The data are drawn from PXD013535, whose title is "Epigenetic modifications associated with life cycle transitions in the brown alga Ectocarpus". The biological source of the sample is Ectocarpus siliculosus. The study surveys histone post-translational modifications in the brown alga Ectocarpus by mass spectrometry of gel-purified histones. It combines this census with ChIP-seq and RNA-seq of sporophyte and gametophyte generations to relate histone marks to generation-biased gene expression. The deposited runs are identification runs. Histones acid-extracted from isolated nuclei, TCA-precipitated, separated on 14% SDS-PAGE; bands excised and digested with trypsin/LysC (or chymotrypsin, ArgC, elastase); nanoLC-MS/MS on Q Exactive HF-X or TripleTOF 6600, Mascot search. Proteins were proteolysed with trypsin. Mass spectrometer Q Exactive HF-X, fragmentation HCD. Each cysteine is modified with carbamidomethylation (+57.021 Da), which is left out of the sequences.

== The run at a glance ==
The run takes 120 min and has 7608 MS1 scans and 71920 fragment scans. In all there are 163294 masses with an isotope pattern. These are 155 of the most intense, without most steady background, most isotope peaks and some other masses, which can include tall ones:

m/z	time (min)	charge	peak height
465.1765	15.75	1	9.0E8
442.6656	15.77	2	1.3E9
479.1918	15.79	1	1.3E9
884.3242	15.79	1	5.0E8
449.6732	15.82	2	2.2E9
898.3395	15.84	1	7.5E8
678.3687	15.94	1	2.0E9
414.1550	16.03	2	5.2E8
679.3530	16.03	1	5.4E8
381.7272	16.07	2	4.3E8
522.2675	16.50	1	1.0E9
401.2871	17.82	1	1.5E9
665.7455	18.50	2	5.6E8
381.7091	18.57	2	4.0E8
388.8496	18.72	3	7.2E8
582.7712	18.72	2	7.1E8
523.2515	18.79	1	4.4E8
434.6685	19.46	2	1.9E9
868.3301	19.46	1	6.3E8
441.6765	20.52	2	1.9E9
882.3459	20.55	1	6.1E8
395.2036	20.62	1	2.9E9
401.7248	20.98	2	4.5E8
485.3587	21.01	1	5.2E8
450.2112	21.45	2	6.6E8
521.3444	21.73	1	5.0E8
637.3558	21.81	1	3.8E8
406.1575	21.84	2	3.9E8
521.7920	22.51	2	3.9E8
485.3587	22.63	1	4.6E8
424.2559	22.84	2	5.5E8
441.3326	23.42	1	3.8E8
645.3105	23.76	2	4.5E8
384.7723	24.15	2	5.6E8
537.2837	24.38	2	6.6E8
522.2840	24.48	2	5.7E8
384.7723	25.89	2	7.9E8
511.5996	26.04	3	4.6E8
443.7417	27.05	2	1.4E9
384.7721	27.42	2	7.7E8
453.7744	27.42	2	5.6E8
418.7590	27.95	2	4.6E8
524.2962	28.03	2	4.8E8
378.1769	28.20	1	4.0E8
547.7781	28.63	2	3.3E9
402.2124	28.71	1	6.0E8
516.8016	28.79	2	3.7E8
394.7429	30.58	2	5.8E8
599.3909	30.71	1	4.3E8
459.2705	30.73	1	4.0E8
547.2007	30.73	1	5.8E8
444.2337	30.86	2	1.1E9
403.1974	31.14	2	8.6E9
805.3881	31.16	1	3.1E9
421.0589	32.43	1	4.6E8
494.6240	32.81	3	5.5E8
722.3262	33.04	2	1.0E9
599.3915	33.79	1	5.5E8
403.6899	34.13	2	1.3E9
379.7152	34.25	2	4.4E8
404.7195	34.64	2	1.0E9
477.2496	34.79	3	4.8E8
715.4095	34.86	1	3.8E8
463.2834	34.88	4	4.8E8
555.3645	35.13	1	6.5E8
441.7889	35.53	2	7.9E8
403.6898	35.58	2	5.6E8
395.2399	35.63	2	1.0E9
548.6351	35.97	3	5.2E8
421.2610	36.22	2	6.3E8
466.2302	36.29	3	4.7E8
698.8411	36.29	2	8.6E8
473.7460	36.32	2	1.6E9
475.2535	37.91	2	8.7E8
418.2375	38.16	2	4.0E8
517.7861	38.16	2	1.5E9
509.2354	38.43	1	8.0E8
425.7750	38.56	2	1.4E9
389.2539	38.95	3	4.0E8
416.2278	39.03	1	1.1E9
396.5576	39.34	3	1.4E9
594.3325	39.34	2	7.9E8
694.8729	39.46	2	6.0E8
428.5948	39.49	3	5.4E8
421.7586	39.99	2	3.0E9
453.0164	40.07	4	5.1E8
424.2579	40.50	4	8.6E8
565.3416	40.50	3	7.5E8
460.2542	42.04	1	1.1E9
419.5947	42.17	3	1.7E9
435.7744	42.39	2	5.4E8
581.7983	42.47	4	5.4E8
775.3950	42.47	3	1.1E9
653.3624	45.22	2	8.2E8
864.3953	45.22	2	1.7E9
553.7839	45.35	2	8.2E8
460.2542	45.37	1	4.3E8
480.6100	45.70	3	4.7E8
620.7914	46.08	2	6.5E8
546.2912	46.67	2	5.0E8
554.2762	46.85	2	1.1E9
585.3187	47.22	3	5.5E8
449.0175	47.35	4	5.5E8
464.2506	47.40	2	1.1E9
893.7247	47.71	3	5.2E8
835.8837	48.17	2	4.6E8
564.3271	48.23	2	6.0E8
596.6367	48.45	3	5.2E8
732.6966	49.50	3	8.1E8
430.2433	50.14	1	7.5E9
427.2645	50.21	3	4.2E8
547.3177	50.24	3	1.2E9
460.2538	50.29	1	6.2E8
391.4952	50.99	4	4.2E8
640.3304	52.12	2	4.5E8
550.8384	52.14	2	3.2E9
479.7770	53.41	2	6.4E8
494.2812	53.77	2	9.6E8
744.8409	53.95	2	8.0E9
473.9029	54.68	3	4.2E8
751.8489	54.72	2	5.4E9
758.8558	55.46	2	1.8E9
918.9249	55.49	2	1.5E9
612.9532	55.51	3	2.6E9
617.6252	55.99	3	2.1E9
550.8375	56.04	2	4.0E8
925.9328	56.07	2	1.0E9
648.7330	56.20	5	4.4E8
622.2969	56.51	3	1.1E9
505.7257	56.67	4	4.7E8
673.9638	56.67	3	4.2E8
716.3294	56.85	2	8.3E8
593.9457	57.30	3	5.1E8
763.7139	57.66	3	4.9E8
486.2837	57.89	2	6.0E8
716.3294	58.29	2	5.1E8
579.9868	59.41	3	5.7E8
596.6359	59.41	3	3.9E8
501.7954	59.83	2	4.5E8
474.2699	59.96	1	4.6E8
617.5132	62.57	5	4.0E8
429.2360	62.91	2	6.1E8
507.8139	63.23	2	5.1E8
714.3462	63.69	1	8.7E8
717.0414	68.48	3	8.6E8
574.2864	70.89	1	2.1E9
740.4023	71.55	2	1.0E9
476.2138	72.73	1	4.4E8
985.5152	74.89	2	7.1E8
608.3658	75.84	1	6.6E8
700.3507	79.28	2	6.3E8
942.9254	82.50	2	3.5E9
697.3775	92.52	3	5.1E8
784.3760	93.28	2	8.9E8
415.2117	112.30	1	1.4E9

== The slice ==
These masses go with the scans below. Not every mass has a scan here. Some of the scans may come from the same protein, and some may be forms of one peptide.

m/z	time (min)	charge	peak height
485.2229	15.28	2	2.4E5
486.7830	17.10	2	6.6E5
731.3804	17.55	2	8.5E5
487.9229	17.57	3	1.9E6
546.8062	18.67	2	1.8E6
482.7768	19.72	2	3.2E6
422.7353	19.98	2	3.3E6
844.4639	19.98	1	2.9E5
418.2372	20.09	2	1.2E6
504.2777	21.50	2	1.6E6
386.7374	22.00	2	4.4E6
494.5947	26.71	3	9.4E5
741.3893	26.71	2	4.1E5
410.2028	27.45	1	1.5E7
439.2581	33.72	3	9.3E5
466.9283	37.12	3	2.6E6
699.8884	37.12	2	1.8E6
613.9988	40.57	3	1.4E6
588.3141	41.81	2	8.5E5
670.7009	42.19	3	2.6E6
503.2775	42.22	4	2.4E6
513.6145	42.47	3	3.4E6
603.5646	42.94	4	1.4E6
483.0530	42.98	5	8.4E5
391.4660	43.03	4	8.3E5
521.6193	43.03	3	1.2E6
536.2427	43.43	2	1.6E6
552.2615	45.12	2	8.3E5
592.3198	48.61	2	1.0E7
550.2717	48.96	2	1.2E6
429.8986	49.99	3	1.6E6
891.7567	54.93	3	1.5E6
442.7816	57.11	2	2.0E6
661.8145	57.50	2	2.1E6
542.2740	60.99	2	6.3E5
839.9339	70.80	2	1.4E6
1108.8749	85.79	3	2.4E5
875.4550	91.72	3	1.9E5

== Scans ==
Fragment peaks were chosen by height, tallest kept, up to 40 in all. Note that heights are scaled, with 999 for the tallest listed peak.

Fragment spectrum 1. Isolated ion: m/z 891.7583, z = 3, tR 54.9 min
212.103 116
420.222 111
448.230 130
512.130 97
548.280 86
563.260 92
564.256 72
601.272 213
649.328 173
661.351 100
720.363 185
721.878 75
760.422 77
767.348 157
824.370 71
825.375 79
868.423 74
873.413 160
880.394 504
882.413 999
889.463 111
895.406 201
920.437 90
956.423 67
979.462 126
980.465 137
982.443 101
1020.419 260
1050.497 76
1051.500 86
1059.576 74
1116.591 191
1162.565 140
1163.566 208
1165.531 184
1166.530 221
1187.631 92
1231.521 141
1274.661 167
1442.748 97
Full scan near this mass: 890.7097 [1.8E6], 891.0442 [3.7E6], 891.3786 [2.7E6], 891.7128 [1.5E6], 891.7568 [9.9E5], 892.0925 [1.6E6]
Best match: GFRDM[Oxidation]PDGQPNPASAGGIEVGDTLQK - probable
Matched peaks:
1020.42	b(9)
1116.59	y(11)
1274.66	y(13)
1231.52	b(11)
889.46	y(8)
661.35	y(6)
1442.75	y(15)
1187.63	y(12)
760.42	y(7)
721.88	y(15)²⁺
1059.58	y(10)
956.42	b(9)-CH4SO

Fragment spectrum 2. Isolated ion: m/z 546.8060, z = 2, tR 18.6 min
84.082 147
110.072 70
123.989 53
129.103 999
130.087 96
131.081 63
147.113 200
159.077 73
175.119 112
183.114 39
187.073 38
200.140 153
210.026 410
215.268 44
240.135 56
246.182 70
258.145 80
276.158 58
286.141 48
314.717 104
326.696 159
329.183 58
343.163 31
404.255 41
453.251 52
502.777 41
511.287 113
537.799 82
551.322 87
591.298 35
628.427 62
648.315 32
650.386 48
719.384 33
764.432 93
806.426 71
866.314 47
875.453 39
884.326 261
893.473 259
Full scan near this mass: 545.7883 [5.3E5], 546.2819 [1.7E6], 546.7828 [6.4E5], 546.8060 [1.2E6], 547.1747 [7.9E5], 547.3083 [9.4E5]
Best match: AKENVFKEK - secure
Matched peaks:
129.10	y(1)-H2O
893.47	y(7)
147.11	y(1)
200.14	b(2)
84.08	K-NH3 immonium
511.29	y(8)²⁺
130.09	y(1)-NH3
764.43	y(6)
551.32	y(4)
537.80	parent-H2O²⁺
258.15	y(2)-H2O
276.16	y(2)
329.18	b(3)
650.39	y(5)
404.26	y(3)
502.78	y(8)-NH3²⁺
875.45	y(7)-H2O
183.11	b(2)-NH3
343.16	internal ENV

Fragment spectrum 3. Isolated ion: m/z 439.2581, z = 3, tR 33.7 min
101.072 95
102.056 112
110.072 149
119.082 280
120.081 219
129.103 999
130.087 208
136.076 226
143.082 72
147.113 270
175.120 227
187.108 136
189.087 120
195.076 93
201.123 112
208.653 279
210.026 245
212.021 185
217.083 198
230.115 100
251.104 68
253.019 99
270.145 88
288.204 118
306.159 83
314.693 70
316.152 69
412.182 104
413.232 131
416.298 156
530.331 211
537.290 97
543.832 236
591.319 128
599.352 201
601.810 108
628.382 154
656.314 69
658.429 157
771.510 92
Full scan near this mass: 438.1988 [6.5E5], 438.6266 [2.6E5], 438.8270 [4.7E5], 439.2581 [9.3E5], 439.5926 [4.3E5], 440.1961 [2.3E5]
Best match: TQSEVLKAAQIK - probable
Matched peaks:
129.10	y(1)-H2O
147.11	y(1)
543.83	y(10)²⁺
530.33	y(5)
130.09	y(1)-NH3
599.35	y(11)-NH3²⁺
658.43	y(6)
102.06	E immonium
230.12	b(2)
101.07	Q immonium
771.51	y(7)
316.15	internal SEV

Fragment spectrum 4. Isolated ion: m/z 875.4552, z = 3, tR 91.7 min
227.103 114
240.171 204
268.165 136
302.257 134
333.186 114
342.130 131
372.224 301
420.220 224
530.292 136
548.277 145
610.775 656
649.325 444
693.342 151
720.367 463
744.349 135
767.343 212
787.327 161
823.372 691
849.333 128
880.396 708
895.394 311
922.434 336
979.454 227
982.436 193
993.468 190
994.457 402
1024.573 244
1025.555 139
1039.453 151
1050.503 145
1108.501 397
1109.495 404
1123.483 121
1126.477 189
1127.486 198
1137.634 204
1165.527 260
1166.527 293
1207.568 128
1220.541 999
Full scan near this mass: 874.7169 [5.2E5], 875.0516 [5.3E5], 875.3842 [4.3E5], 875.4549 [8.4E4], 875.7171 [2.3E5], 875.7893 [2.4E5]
Best match: LALLQLQDELPGIPEDGEYSAPAGK - probable
Matched peaks:
1220.54	y(12)
610.78	y(12)²⁺
994.46	y(10)
372.22	y(4)
1024.57	b(9)
1137.63	b(10)
530.29	y(6)
268.17	internal LPG
744.35	y(15)²⁺
342.13	internal PED
1123.48	y(11)

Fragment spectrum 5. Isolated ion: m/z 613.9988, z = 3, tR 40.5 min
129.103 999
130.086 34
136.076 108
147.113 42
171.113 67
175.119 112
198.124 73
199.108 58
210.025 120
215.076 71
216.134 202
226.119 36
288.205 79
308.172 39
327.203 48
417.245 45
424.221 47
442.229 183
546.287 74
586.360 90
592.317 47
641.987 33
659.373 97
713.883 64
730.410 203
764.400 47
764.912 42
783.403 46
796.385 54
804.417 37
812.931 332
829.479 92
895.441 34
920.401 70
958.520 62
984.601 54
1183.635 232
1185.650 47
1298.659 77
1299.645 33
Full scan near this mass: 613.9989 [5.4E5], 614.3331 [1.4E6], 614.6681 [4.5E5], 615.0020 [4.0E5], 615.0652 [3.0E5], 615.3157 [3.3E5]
Best match: SKPTKDPQEVALEEIR - secure
Matched peaks:
812.93	y(14)²⁺
1183.64	y(10)
730.41	y(6)
216.13	b(2)
442.23	internal PTKD
175.12	y(1)
659.37	y(5)
829.48	y(7)
288.21	y(2)
1298.66	y(11)
546.29	y(4)
198.12	b(2)-H2O
171.11	internal VA
713.88	y(12)²⁺
958.52	y(8)
199.11	b(2)-NH3
327.20	internal KPT
592.32	y(10)²⁺
764.40	y(13)²⁺
417.25	y(3)
804.42	y(14)-NH3²⁺
226.12	internal PQ

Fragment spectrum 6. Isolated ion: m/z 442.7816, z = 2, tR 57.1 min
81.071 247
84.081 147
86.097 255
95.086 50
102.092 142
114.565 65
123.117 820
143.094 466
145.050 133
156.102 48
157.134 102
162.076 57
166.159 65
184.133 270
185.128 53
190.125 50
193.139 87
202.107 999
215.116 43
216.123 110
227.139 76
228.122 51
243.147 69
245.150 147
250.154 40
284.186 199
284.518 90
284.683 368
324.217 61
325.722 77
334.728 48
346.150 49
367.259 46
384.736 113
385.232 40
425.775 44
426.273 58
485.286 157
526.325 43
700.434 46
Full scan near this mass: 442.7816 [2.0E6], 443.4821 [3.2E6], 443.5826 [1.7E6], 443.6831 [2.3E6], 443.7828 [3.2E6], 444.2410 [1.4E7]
Best match: LADALLIR - uncertain
Matched peaks:
86.10	L/I immonium
157.13	a(2)
185.13	b(2)
700.43	y(6)

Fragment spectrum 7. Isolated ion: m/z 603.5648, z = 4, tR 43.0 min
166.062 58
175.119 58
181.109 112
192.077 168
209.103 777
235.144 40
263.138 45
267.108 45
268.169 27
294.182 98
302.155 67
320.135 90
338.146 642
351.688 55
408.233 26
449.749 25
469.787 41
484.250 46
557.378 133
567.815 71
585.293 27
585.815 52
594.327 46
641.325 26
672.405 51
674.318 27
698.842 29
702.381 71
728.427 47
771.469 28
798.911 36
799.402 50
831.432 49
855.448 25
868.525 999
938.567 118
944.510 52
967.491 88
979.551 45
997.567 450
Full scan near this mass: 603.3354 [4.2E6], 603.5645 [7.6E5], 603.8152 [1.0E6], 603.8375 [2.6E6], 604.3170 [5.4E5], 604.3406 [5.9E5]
Best match: AHGVTHVLTVNGKEPAFKDDFK isolated at M+1 - probable
Matched peaks:
209.10	b(2)
997.57	b(10)-H2O
181.11	a(2)
294.18	y(2)
967.49	y(8)
302.16	b(6)²⁺
351.69	b(7)²⁺
799.40	y(6)
484.25	y(8)²⁺
585.29	b(6)-H2O
674.32	internal PAFKDD
641.33	y(11)²⁺
408.23	b(8)²⁺
449.75	b(9)-H2O²⁺

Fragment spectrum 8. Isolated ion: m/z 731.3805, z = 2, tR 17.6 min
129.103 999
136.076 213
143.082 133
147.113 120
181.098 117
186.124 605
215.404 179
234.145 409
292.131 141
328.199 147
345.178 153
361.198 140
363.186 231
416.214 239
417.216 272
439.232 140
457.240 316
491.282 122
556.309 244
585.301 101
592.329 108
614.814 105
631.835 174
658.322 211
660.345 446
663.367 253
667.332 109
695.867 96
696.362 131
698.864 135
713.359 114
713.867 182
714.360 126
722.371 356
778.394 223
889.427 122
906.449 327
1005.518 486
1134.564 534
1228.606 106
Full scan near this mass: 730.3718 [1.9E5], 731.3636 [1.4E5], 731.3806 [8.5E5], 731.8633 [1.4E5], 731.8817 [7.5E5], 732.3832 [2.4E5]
Best match: AAGKEVQDATKESK - secure
Matched peaks:
129.10	y(1)-H2O
186.12	internal GK
1134.56	y(10)
1005.52	y(9)
660.35	y(12)²⁺
234.15	y(2)
722.37	parent-H2O²⁺
906.45	y(8)
457.24	b(5)
663.37	y(6)
556.31	b(6)
416.21	internal DATK
363.19	y(3)
778.39	y(7)
658.32	b(13)²⁺
631.84	y(11)²⁺
345.18	y(3)-H2O
328.20	b(4)
439.23	b(5)-H2O
143.08	b(2)
889.43	y(8)-NH3
491.28	y(4)
147.11	y(1)
667.33	b(7)-NH3
592.33	y(5)
1228.61	b(12)
614.81	b(12)²⁺
695.87	y(13)²⁺

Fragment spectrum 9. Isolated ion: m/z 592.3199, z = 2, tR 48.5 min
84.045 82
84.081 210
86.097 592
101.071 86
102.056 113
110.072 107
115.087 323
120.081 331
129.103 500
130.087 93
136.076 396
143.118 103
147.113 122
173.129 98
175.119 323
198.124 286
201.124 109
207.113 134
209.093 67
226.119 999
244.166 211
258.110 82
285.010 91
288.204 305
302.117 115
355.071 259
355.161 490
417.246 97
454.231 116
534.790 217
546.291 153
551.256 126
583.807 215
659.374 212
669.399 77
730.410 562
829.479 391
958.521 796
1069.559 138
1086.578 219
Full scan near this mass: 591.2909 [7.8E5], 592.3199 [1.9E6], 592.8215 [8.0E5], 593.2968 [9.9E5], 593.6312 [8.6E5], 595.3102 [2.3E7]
Compared with scan 5, the neutral mass is about 656.35 Da lighter. Shared peaks include scan 5's y(1), y(2), y(3), y(4), y(5), y(6), y(7) and y(8).
Best match: PQEVALEEIR - secure
Matched peaks:
226.12	b(2)
958.52	y(8)
86.10	L/I immonium
730.41	y(6)
355.16	b(3)
829.48	y(7)
175.12	y(1)
288.20	y(2)
198.12	a(2)
1086.58	y(9)
534.79	y(9)-H2O²⁺
583.81	parent-NH3²⁺
659.37	y(5)
546.29	y(4)
1069.56	y(9)-NH3
454.23	b(4)
102.06	E immonium
417.25	y(3)
101.07	Q immonium
84.05	E-H2O immonium
258.11	internal QE
209.09	b(2)-NH3

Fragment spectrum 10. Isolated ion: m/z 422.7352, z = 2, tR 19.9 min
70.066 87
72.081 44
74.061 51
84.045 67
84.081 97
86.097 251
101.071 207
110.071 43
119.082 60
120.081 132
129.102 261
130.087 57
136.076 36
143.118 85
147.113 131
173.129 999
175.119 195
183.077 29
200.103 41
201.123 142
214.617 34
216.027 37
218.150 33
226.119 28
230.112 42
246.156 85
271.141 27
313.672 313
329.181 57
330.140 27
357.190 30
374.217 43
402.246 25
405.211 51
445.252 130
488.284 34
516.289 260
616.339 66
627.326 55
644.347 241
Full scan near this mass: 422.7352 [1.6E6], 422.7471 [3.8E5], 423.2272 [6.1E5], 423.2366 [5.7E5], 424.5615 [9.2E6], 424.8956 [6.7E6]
Best match: SIQAAQAR - secure
Matched peaks:
173.13	a(2)
516.29	y(5)
86.10	L/I immonium
644.35	y(6)
101.07	Q immonium
175.12	y(1)
201.12	b(2)
445.25	y(4)
246.16	y(2)
84.05	Q-NH3 immonium
329.18	b(3)
627.33	y(6)-NH3
374.22	y(3)
200.10	internal QA
214.62	y(4)-NH3²⁺
357.19	y(3)-NH3
271.14	internal QAA

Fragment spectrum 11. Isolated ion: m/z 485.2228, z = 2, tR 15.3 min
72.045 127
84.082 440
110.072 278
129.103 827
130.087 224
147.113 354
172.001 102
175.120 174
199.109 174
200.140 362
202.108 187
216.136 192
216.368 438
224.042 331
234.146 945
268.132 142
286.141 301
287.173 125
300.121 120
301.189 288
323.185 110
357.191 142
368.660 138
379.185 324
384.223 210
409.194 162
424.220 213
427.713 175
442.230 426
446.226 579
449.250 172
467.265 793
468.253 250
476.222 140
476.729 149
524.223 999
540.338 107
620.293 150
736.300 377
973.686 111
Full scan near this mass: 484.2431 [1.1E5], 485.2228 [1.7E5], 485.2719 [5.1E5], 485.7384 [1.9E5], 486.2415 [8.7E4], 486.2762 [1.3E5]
Best match: DRHDPDSK - secure
Matched peaks:
524.22	b(4)
234.15	y(2)
129.10	y(1)-H2O
446.23	y(4)
84.08	K-NH3 immonium
736.30	b(6)
147.11	y(1)
110.07	H immonium
130.09	y(1)-NH3
216.14	y(2)-H2O
427.71	y(7)²⁺
409.19	b(3)
476.22	parent-H2O²⁺
368.66	b(6)²⁺
300.12	internal PDS

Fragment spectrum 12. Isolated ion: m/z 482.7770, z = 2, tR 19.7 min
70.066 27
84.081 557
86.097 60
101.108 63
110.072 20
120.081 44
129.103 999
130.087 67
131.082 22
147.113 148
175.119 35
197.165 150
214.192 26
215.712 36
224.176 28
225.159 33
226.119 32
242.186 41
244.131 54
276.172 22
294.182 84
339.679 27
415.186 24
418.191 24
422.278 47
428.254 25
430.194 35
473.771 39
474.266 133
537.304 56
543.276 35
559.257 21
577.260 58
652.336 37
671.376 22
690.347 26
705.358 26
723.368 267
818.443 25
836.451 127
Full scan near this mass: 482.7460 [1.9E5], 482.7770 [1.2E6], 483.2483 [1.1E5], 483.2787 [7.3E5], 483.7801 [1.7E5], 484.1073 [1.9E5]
Best match: KIADDKFK - secure
Matched peaks:
129.10	y(1)-H2O
84.08	K-NH3 immonium
723.37	y(6)
147.11	y(1)
474.27	parent-NH3²⁺
836.45	y(7)
294.18	y(2)
130.09	y(1)-NH3
101.11	a(1)
86.10	L/I immonium
537.30	y(4)
422.28	y(3)
120.08	F immonium
242.19	b(2)
473.77	parent-H2O²⁺
652.34	y(5)
430.19	internal ADDK
543.28	b(5)
225.16	b(2)-NH3
224.18	b(2)-H2O
705.36	y(6)-H2O
214.19	a(2)
428.25	b(4)
818.44	b(7)
415.19	internal IADD
671.38	b(6)
276.17	y(2)-H2O

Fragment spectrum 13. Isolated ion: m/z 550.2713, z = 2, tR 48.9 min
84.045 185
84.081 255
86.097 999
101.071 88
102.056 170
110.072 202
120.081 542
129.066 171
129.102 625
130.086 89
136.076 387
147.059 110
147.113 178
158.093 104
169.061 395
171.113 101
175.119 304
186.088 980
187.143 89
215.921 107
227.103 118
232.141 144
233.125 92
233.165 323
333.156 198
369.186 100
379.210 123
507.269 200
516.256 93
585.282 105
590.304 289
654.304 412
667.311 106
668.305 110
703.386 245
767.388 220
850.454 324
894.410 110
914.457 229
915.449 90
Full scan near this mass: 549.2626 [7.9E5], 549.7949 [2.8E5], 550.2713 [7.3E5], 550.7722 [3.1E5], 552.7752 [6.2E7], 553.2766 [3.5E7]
Best match: GQFIM[Oxidation]QFGR - secure
Matched peaks:
86.10	L/I immonium
186.09	b(2)
120.08	F immonium
654.30	y(5)
169.06	b(2)-NH3
850.45	y(7)-CH4SO
175.12	y(1)
590.30	y(5)-CH4SO
703.39	y(6)-CH4SO
914.46	y(7)
767.39	y(6)
507.27	y(4)
333.16	b(3)
84.05	Q-NH3 immonium
232.14	y(2)
379.21	y(3)
158.09	a(2)
101.07	Q immonium

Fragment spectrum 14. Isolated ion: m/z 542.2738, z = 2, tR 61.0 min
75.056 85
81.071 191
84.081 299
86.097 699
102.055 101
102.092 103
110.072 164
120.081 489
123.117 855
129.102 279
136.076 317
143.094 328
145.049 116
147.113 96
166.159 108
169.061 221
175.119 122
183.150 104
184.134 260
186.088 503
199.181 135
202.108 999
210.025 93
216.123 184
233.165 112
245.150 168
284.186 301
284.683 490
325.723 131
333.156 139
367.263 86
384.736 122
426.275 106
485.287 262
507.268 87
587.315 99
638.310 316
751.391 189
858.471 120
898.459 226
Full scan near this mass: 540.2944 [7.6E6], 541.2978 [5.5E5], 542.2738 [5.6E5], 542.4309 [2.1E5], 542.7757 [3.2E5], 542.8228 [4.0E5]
Against scan 13, the neutral mass is about 15.99 Da lighter. Shared peaks include that scan's b(2), b(3), y(1) and y(4). Shifted by that mass: that scan's y(5) to 638.31, y(6) to 751.39, y(7) to 898.46.
Best match: GQFIMQFGR - secure
Matched peaks:
86.10	L/I immonium
186.09	b(2)
120.08	F immonium
638.31	y(5)
898.46	y(7)
169.06	b(2)-NH3
751.39	y(6)
333.16	b(3)
175.12	y(1)
507.27	y(4)

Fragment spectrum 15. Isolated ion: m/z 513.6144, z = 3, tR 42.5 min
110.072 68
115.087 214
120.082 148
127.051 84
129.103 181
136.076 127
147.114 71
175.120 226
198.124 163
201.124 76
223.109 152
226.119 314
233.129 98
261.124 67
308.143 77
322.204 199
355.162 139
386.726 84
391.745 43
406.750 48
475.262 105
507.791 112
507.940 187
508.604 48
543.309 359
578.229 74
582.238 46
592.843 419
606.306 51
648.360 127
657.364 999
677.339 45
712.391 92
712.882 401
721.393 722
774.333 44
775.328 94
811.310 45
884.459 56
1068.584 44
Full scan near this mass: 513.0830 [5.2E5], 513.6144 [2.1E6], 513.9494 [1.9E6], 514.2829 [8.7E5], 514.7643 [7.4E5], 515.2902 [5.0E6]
Relative to scan 9, the neutral mass is about 355.20 Da heavier. Shared peaks include that scan's b(2), b(3) and y(1).
Best match: PQEVALEEIRAQR - secure
Matched peaks:
657.36	y(11)²⁺
721.39	y(12)²⁺
592.84	y(10)²⁺
712.88	y(12)-NH3²⁺
543.31	y(9)²⁺
226.12	b(2)
175.12	y(1)
322.20	y(5)²⁺
507.94	parent-NH3³⁺
198.12	a(2)
355.16	b(3)
648.36	y(11)-H2O²⁺
507.79	y(8)²⁺
712.39	y(12)-H2O²⁺
386.73	y(6)²⁺
884.46	y(7)-NH3
1068.58	y(9)-NH3

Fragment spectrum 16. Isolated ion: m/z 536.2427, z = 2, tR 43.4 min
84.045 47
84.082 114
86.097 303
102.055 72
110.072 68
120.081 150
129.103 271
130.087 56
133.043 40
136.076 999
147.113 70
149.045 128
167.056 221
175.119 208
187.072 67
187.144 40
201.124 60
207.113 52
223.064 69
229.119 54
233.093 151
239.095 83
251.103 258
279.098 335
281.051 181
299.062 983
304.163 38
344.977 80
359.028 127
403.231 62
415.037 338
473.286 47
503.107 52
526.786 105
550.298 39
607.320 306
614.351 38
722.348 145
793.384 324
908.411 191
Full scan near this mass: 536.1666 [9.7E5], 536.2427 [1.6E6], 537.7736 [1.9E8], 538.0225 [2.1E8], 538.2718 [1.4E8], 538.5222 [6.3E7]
Best match: YDADGFVER - secure
Matched peaks:
136.08	Y immonium
279.10	b(2)
793.38	y(7)
607.32	y(5)
251.10	a(2)
175.12	y(1)
908.41	y(8)
120.08	F immonium
722.35	y(6)
102.06	E immonium
187.07	internal DA
403.23	y(3)
201.12	internal VE-CO
229.12	internal VE
84.05	E-H2O immonium
550.30	y(4)
304.16	y(2)

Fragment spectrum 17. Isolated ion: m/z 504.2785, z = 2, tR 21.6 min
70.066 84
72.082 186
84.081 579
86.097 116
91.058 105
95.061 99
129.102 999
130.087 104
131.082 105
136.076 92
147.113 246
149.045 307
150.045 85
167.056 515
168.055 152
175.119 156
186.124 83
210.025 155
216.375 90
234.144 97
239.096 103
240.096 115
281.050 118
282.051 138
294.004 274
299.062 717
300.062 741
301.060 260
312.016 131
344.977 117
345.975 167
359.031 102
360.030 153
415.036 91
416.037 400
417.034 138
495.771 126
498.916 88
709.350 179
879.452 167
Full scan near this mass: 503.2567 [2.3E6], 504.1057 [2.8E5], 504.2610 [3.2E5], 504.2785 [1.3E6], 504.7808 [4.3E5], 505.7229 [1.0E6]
Best match: KGIGPAYSSK - probable
Matched peaks:
129.10	y(1)-H2O
84.08	K-NH3 immonium
147.11	y(1)
709.35	y(7)
879.45	y(9)
495.77	parent-NH3²⁺
86.10	L/I immonium
130.09	y(1)-NH3
234.14	y(2)
136.08	Y immonium
70.07	P immonium
186.12	b(2)

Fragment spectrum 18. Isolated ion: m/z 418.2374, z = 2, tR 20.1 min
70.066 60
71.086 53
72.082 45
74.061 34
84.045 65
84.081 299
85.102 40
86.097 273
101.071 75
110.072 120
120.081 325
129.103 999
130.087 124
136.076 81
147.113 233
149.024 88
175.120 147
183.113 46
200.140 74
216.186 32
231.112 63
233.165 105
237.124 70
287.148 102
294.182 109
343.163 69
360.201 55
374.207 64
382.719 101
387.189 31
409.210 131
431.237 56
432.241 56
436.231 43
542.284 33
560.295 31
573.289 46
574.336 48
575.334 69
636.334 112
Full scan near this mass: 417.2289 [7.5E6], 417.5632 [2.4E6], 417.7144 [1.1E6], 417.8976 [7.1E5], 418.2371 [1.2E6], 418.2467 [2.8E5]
Compared with scan 2, this peptide measures about 257.14 Da lighter. The peaks in common include scan 2's b(2) and y(1). Shifted by that mass, divided by the ion's charge: that scan's y(4) to 294.18 (y(2) here), y(7) to 636.33 (y(5) here), y(8)²⁺ to 382.72 (y(6)²⁺ here).
Best match: AKENVFK - probable
Matched peaks:
129.10	y(1)-H2O
120.08	F immonium
84.08	K-NH3 immonium
147.11	y(1)
130.09	y(1)-NH3
636.33	y(5)
294.18	y(2)
382.72	y(6)²⁺
200.14	b(2)
343.16	internal ENV
84.05	E-H2O immonium
374.21	y(6)-NH3²⁺
183.11	b(2)-NH3
72.08	V immonium

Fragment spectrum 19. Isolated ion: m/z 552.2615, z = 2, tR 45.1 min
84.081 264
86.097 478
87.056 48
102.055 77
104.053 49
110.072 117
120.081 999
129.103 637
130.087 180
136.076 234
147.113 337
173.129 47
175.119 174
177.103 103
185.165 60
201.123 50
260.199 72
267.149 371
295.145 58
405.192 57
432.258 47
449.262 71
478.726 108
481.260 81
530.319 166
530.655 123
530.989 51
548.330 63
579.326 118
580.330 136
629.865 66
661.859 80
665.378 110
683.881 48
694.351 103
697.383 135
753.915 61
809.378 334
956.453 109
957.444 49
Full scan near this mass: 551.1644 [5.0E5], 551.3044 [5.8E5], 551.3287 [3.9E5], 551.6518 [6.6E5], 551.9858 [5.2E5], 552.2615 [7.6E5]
Best match: FFDDFKER - secure
Matched peaks:
120.08	F immonium
267.15	a(2)
809.38	y(6)
84.08	K-NH3 immonium
175.12	y(1)
579.33	y(4)
956.45	y(7)
478.73	y(7)²⁺
694.35	y(5)
102.06	E immonium
295.15	b(2)
405.19	y(6)²⁺
432.26	y(3)

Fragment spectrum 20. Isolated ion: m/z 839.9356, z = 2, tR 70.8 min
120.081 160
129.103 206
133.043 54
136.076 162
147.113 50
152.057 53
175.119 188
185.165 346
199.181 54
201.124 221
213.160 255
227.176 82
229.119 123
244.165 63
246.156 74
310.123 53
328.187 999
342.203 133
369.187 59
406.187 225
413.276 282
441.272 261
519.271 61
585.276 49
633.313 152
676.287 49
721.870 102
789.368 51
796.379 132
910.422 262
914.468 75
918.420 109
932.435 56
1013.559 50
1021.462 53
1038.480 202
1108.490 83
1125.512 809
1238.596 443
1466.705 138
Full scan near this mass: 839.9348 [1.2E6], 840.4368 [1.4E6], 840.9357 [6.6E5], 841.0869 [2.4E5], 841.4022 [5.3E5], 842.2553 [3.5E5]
Best match: LVDILSQNYNICAR - secure
Matched peaks:
328.19	b(3)
1125.51	y(9)
1238.60	y(10)
185.17	a(2)
413.28	a(4)
910.42	y(7)
441.27	b(4)
213.16	b(2)
406.19	y(3)
201.12	internal LS
1038.48	y(8)
175.12	y(1)
136.08	Y immonium
633.31	y(5)
1466.71	y(12)
342.20	internal DIL
796.38	y(6)
229.12	internal DI
1108.49	y(9)-NH3
227.18	internal IL
246.16	y(2)
519.27	y(4)
133.04	C(cam) immonium
199.18	internal IL-CO
1021.46	y(8)-NH3

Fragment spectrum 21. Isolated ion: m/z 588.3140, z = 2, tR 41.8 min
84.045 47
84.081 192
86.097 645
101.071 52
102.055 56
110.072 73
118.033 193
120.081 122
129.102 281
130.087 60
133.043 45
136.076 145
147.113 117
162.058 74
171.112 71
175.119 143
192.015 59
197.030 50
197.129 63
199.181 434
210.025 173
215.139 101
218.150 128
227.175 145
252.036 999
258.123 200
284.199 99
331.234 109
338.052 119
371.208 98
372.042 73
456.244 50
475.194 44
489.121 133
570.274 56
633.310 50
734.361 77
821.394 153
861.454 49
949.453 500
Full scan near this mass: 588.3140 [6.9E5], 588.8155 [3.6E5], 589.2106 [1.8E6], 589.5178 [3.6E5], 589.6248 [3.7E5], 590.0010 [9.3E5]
Best match: LLGASTNNMVR - secure
Matched peaks:
86.10	L/I immonium
949.45	y(9)
199.18	a(2)
821.39	y(7)
227.18	b(2)
175.12	y(1)
284.20	b(3)
734.36	y(6)
633.31	y(5)

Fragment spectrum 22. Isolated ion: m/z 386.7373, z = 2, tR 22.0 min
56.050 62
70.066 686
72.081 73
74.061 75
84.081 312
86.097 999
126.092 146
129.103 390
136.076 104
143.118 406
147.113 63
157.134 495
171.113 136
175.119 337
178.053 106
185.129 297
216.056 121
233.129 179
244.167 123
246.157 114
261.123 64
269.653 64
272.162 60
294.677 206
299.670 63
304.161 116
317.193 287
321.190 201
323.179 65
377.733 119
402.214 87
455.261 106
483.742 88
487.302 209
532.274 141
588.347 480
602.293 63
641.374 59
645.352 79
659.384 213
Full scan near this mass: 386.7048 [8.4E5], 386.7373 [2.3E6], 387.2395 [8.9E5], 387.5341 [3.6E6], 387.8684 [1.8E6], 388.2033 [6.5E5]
Best match: IASALAAR - uncertain / LASAIAAR - uncertain / LATLQAR - outside chance
Matched peaks (best match):
86.10	L/I immonium
157.13	a(2)
588.35	y(6)
175.12	y(1)
185.13	b(2)
317.19	y(3)
659.38	y(7)
294.68	y(6)²⁺
321.19	y(7)-H2O²⁺
244.17	a(3)
377.73	parent-H2O²⁺
246.16	y(2)
272.16	b(3)
641.37	y(7)-H2O

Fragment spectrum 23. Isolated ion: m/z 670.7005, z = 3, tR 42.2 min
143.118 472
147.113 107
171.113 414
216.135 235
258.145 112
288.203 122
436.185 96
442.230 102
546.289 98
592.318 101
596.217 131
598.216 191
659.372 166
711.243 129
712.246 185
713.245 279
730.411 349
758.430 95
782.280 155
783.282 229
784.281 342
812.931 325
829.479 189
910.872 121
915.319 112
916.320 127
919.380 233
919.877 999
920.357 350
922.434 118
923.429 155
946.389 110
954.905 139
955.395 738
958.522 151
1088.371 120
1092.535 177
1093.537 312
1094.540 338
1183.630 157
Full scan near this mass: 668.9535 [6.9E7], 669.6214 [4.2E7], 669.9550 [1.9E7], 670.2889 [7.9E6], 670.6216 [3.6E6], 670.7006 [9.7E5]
Relative to scan 5, this peptide measures about 170.11 Da heavier. The peaks in common include scan 5's y(4), y(5), y(6), y(7), y(8), y(10), y(10)²⁺ and y(14)²⁺.
Best match: VASKPTKDPQEVALEEIR - secure
Matched peaks:
143.12	a(2)
171.11	b(2)
730.41	y(6)
812.93	y(14)²⁺
829.48	y(7)
659.37	y(5)
1183.63	y(10)
958.52	y(8)
288.20	y(2)
258.15	b(3)
442.23	internal PTKD
592.32	y(10)²⁺
546.29	y(4)

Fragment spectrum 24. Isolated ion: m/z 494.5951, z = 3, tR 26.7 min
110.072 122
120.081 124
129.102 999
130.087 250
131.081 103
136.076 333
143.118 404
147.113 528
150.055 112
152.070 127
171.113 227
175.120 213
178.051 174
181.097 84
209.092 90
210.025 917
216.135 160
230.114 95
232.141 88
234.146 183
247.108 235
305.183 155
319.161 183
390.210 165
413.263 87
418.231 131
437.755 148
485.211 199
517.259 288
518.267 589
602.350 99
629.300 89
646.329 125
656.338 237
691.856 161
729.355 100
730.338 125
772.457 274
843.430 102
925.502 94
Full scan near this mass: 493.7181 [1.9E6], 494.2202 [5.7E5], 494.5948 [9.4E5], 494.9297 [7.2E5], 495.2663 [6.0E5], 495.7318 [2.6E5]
Best match: VAGGSNAGHTIVVGDK - probable
Matched peaks:
129.10	y(1)-H2O
147.11	y(1)
143.12	a(2)
130.09	y(1)-NH3
656.34	y(14)²⁺
171.11	b(2)
319.16	y(3)
691.86	y(15)²⁺
418.23	y(4)
110.07	H immonium

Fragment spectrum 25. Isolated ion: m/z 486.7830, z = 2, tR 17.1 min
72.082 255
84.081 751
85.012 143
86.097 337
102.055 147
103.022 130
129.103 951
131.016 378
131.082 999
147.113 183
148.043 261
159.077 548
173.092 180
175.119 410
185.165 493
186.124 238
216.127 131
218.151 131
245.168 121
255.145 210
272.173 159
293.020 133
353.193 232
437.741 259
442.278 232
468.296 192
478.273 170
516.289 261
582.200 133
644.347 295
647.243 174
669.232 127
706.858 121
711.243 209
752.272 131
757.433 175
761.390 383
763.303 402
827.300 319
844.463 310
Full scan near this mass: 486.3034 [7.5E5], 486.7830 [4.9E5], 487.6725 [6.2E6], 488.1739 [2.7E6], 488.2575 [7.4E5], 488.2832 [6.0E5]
Against scan 10, the neutral mass is about 128.10 Da heavier. Shared peaks include that scan's y(1), y(5) and y(6).
Best match: KSIQAAQAR - secure
Matched peaks:
84.08	K-NH3 immonium
175.12	y(1)
86.10	L/I immonium
844.46	y(8)
644.35	y(6)
516.29	y(5)
757.43	y(7)
478.27	parent-NH3²⁺

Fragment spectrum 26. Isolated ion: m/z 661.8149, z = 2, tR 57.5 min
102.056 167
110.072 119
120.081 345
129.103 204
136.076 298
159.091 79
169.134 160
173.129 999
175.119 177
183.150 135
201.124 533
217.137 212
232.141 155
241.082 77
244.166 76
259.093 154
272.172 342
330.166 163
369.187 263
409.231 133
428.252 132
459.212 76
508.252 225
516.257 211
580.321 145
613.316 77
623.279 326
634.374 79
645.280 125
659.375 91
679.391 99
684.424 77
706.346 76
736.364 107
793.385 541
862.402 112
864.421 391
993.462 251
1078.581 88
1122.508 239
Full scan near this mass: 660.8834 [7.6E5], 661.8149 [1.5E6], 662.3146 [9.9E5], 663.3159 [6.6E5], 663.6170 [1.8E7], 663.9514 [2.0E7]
Best match: SLEEAGIDFEGR - secure
Matched peaks:
173.13	a(2)
793.39	y(7)
201.12	b(2)
864.42	y(8)
120.08	F immonium
623.28	y(5)
993.46	y(9)
1122.51	y(10)
508.25	y(4)
175.12	y(1)
102.06	E immonium
330.17	b(3)
232.14	y(2)
259.09	internal EE
736.36	y(6)
241.08	internal EE-H2O
459.21	b(4)

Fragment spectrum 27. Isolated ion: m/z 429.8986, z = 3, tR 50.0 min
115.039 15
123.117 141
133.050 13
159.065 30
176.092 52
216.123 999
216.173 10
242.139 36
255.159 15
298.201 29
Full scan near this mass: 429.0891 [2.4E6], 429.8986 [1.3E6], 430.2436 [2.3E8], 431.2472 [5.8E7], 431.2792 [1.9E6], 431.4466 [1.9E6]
Best match: no peptide assigned

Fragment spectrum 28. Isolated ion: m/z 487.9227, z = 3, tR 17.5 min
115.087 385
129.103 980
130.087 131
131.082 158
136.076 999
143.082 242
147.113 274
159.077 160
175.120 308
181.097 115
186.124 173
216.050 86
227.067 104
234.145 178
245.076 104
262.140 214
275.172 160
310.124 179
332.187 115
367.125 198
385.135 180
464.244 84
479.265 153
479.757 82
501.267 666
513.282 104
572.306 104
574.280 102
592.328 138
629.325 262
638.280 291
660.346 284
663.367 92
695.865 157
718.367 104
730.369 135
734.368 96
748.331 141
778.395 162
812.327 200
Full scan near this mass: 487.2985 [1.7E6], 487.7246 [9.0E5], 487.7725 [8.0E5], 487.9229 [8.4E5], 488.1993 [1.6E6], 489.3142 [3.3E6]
Same neutral mass as scan 8, at another charge and at about the same time. Recurring here: that scan's b(2), y(1), y(2), y(5), y(6), y(7), y(12)²⁺ and y(13)²⁺.
Best match: AAGKEVQDATKESK - secure
Matched peaks:
129.10	y(1)-H2O
115.09	a(2)
660.35	y(12)²⁺
147.11	y(1)
143.08	b(2)
234.15	y(2)
778.40	y(7)
695.87	y(13)²⁺
592.33	y(5)
130.09	y(1)-NH3
332.19	y(6)²⁺
663.37	y(6)
464.24	y(13)³⁺
Likely co-fragmented peptide: EDTGAPAGEK, charge 2, m/z 487.72; its peaks: b(2) 245.08, y(5) 501.27, y(6) 572.31, y(7) 629.33, y(8) 730.37

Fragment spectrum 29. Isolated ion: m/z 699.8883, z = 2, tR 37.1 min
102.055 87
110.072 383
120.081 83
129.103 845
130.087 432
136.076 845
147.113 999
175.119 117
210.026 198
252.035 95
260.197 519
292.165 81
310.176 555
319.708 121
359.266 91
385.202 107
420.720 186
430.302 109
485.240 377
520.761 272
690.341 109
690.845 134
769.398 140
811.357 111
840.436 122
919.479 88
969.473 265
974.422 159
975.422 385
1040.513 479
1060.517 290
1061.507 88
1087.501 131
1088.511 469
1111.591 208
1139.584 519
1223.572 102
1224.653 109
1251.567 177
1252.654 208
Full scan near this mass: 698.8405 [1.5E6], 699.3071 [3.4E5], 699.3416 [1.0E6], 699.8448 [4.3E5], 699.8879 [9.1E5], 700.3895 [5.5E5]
Best match: ARANINEAEAVIK - secure
Matched peaks:
147.11	y(1)
129.10	y(1)-H2O
260.20	y(2)
1139.58	b(11)
1040.51	b(10)
130.09	y(1)-NH3
485.24	b(9)²⁺
520.76	b(10)²⁺
969.47	b(9)
1111.59	a(11)
1252.65	b(12)
420.72	b(8)²⁺
769.40	b(7)
840.44	b(8)
430.30	y(4)
385.20	b(7)²⁺
359.27	y(3)
102.06	E immonium

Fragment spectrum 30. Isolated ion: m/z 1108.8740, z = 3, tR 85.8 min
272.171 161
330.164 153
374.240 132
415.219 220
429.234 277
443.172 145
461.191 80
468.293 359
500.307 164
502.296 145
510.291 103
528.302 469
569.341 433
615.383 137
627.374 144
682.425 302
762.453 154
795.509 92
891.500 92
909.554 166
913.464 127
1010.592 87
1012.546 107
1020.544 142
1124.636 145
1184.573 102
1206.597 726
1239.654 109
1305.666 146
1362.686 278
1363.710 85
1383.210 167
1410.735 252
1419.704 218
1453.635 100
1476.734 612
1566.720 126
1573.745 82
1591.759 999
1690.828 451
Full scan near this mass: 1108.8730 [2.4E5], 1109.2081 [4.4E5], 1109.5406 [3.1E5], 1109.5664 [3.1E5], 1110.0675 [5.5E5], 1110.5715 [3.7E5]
Best match: VADSDDDLVDHASLLNSFGNDNTNIITPVPR - probable
Matched peaks:
1476.73	y(27)²⁺
569.34	y(5)
468.29	y(4)
682.43	y(6)
1410.74	y(13)
909.55	y(8)
272.17	y(2)
1124.64	y(10)
1566.72	b(15)
1239.65	y(11)
1453.64	b(14)
795.51	y(7)
1010.59	y(9)

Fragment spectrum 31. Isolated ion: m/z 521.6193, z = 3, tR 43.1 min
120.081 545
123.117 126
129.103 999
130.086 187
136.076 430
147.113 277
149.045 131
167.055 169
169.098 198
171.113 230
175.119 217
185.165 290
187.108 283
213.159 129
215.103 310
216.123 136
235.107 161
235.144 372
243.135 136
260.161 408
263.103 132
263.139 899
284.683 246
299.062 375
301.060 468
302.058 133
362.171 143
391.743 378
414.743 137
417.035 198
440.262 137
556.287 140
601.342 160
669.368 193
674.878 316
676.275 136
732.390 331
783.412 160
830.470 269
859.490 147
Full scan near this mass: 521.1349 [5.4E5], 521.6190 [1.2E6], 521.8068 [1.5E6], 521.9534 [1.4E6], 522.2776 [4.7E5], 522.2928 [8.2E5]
Best match: VDFVDKQVDELKK - probable
Matched peaks:
129.10	y(1)-H2O
120.08	F immonium
732.39	y(12)²⁺
674.88	y(11)²⁺
215.10	b(2)
187.11	a(2)
147.11	y(1)
130.09	y(1)-NH3
601.34	y(10)²⁺
859.49	y(7)
362.17	b(3)

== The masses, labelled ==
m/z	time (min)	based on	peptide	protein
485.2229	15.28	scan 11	DRHDPDSK	Myosin motor domain-containing protein (D7FR52)
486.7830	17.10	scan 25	KSIQAAQAR	Uncharacterized protein (D8LCQ4)
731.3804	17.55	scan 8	AAGKEVQDATKESK	Uncharacterized protein (D8LCQ4)
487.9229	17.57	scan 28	AAGKEVQDATKESK	Uncharacterized protein (D8LCQ4)
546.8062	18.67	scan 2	AKENVFKEK	Uncharacterized protein (D8LCQ4)
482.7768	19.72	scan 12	KIADDKFK	Uncharacterized protein (D8LCQ4)
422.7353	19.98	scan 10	SIQAAQAR	Uncharacterized protein (D8LCQ4)
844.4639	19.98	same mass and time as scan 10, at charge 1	SIQAAQAR	Uncharacterized protein (D8LCQ4)
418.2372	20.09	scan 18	AKENVFK	Uncharacterized protein (D8LCQ4)
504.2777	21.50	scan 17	KGIGPAYSSK	Adenylosuccinate synthetase (D7FWL0)
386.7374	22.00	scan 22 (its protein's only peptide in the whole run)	IASALAAR (only a guess)	DUF819 domain-containing protein (D8LIU9), if the peptide is right (rests on one peptide)
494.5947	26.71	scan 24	VAGGSNAGHTIVVGDK	Adenylosuccinate synthetase (D7FWL0)
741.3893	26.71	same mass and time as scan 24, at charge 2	VAGGSNAGHTIVVGDK	Adenylosuccinate synthetase (D7FWL0)
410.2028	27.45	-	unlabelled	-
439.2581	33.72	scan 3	TQSEVLKAAQIK	Uncharacterized protein (D8LCQ4)
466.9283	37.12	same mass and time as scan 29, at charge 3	ARANINEAEAVIK	Uncharacterized protein (D8LCQ4)
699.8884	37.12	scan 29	ARANINEAEAVIK	Uncharacterized protein (D8LCQ4)
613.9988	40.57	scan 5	SKPTKDPQEVALEEIR	Uncharacterized protein (D8LCQ4)
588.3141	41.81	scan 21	LLGASTNNMVR	Myosin motor domain-containing protein (D7FR52)
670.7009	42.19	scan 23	VASKPTKDPQEVALEEIR	Uncharacterized protein (D8LCQ4)
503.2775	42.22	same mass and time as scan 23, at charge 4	VASKPTKDPQEVALEEIR	Uncharacterized protein (D8LCQ4)
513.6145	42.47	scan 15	PQEVALEEIRAQR	Uncharacterized protein (D8LCQ4)
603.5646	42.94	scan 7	AHGVTHVLTVNGKEPAFKDDFK isolated at M+1	Uncharacterized protein (D8LID8)
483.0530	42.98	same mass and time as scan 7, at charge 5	AHGVTHVLTVNGKEPAFKDDFK isolated at M+1	Uncharacterized protein (D8LID8)
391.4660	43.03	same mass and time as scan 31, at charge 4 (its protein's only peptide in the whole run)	VDFVDKQVDELKK	Sec11 (rests on one peptide)
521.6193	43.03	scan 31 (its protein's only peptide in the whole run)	VDFVDKQVDELKK	Sec11 (rests on one peptide)
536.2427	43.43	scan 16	YDADGFVER	Myosin motor domain-containing protein (D7FR52)
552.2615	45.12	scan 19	FFDDFKER	Adenylosuccinate synthetase (D7FWL0)
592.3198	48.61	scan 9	PQEVALEEIR	Uncharacterized protein (D8LCQ4)
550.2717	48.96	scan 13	GQFIM[Oxidation]QFGR	Myosin motor domain-containing protein (D7FR52)
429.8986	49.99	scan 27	unlabelled	-
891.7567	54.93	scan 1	GFRDM[Oxidation]PDGQPNPASAGGIEVGDTLQK	Similar to Uncharacterized protein conserved in bacteria with a cystatin-like fold (D7FUF8)
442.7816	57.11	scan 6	LADALLIR (uncertain)	Myosin motor domain-containing protein (D7FR52), if the peptide is right
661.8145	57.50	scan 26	SLEEAGIDFEGR	Adenylosuccinate synthetase (D7FWL0)
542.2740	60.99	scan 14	GQFIMQFGR	Myosin motor domain-containing protein (D7FR52)
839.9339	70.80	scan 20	LVDILSQNYNICAR	Adenylosuccinate synthetase (D7FWL0)
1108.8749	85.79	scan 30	VADSDDDLVDHASLLNSFGNDNTNIITPVPR	Myosin motor domain-containing protein (D7FR52)
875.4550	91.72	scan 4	LALLQLQDELPGIPEDGEYSAPAGK	Similar to Uncharacterized protein conserved in bacteria with a cystatin-like fold (D7FUF8)

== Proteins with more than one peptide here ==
- Scans 1 and 4: 2 peptides of Similar to Uncharacterized protein conserved in bacteria with a cystatin-like fold (Esi_0027_0131, D7FUF8). These scans cover residues 93-117 and 525-550 of its 585 residues.
- Scans 2, 3, 5, 8, 9, 10, 12, 15, 18, 23, 25, 28 and 29: 12 peptides of Uncharacterized protein (Esi_0011_0154, D8LCQ4). These scans cover residues 297-317, 326-337, 351-358, 385-411, 452-460 and 478-486 of its 1268 residues.
- Scans 11, 13, 14, 16, 21 and 30: 5 peptides of Myosin motor domain-containing protein (Esi_0021_0069, D7FR52). These scans cover residues 509-517, 529-539, 715-722, 998-1028 and 1067-1075 of its 1107 residues. Scan 6 may belong here too.
- Scans 17, 19, 20, 24 and 26: 5 peptides of Adenylosuccinate synthetase (Esi_0308_0007, D7FWL0). These scans cover residues 77-106, 143-154, 189-198 and 211-218 of its 487 residues.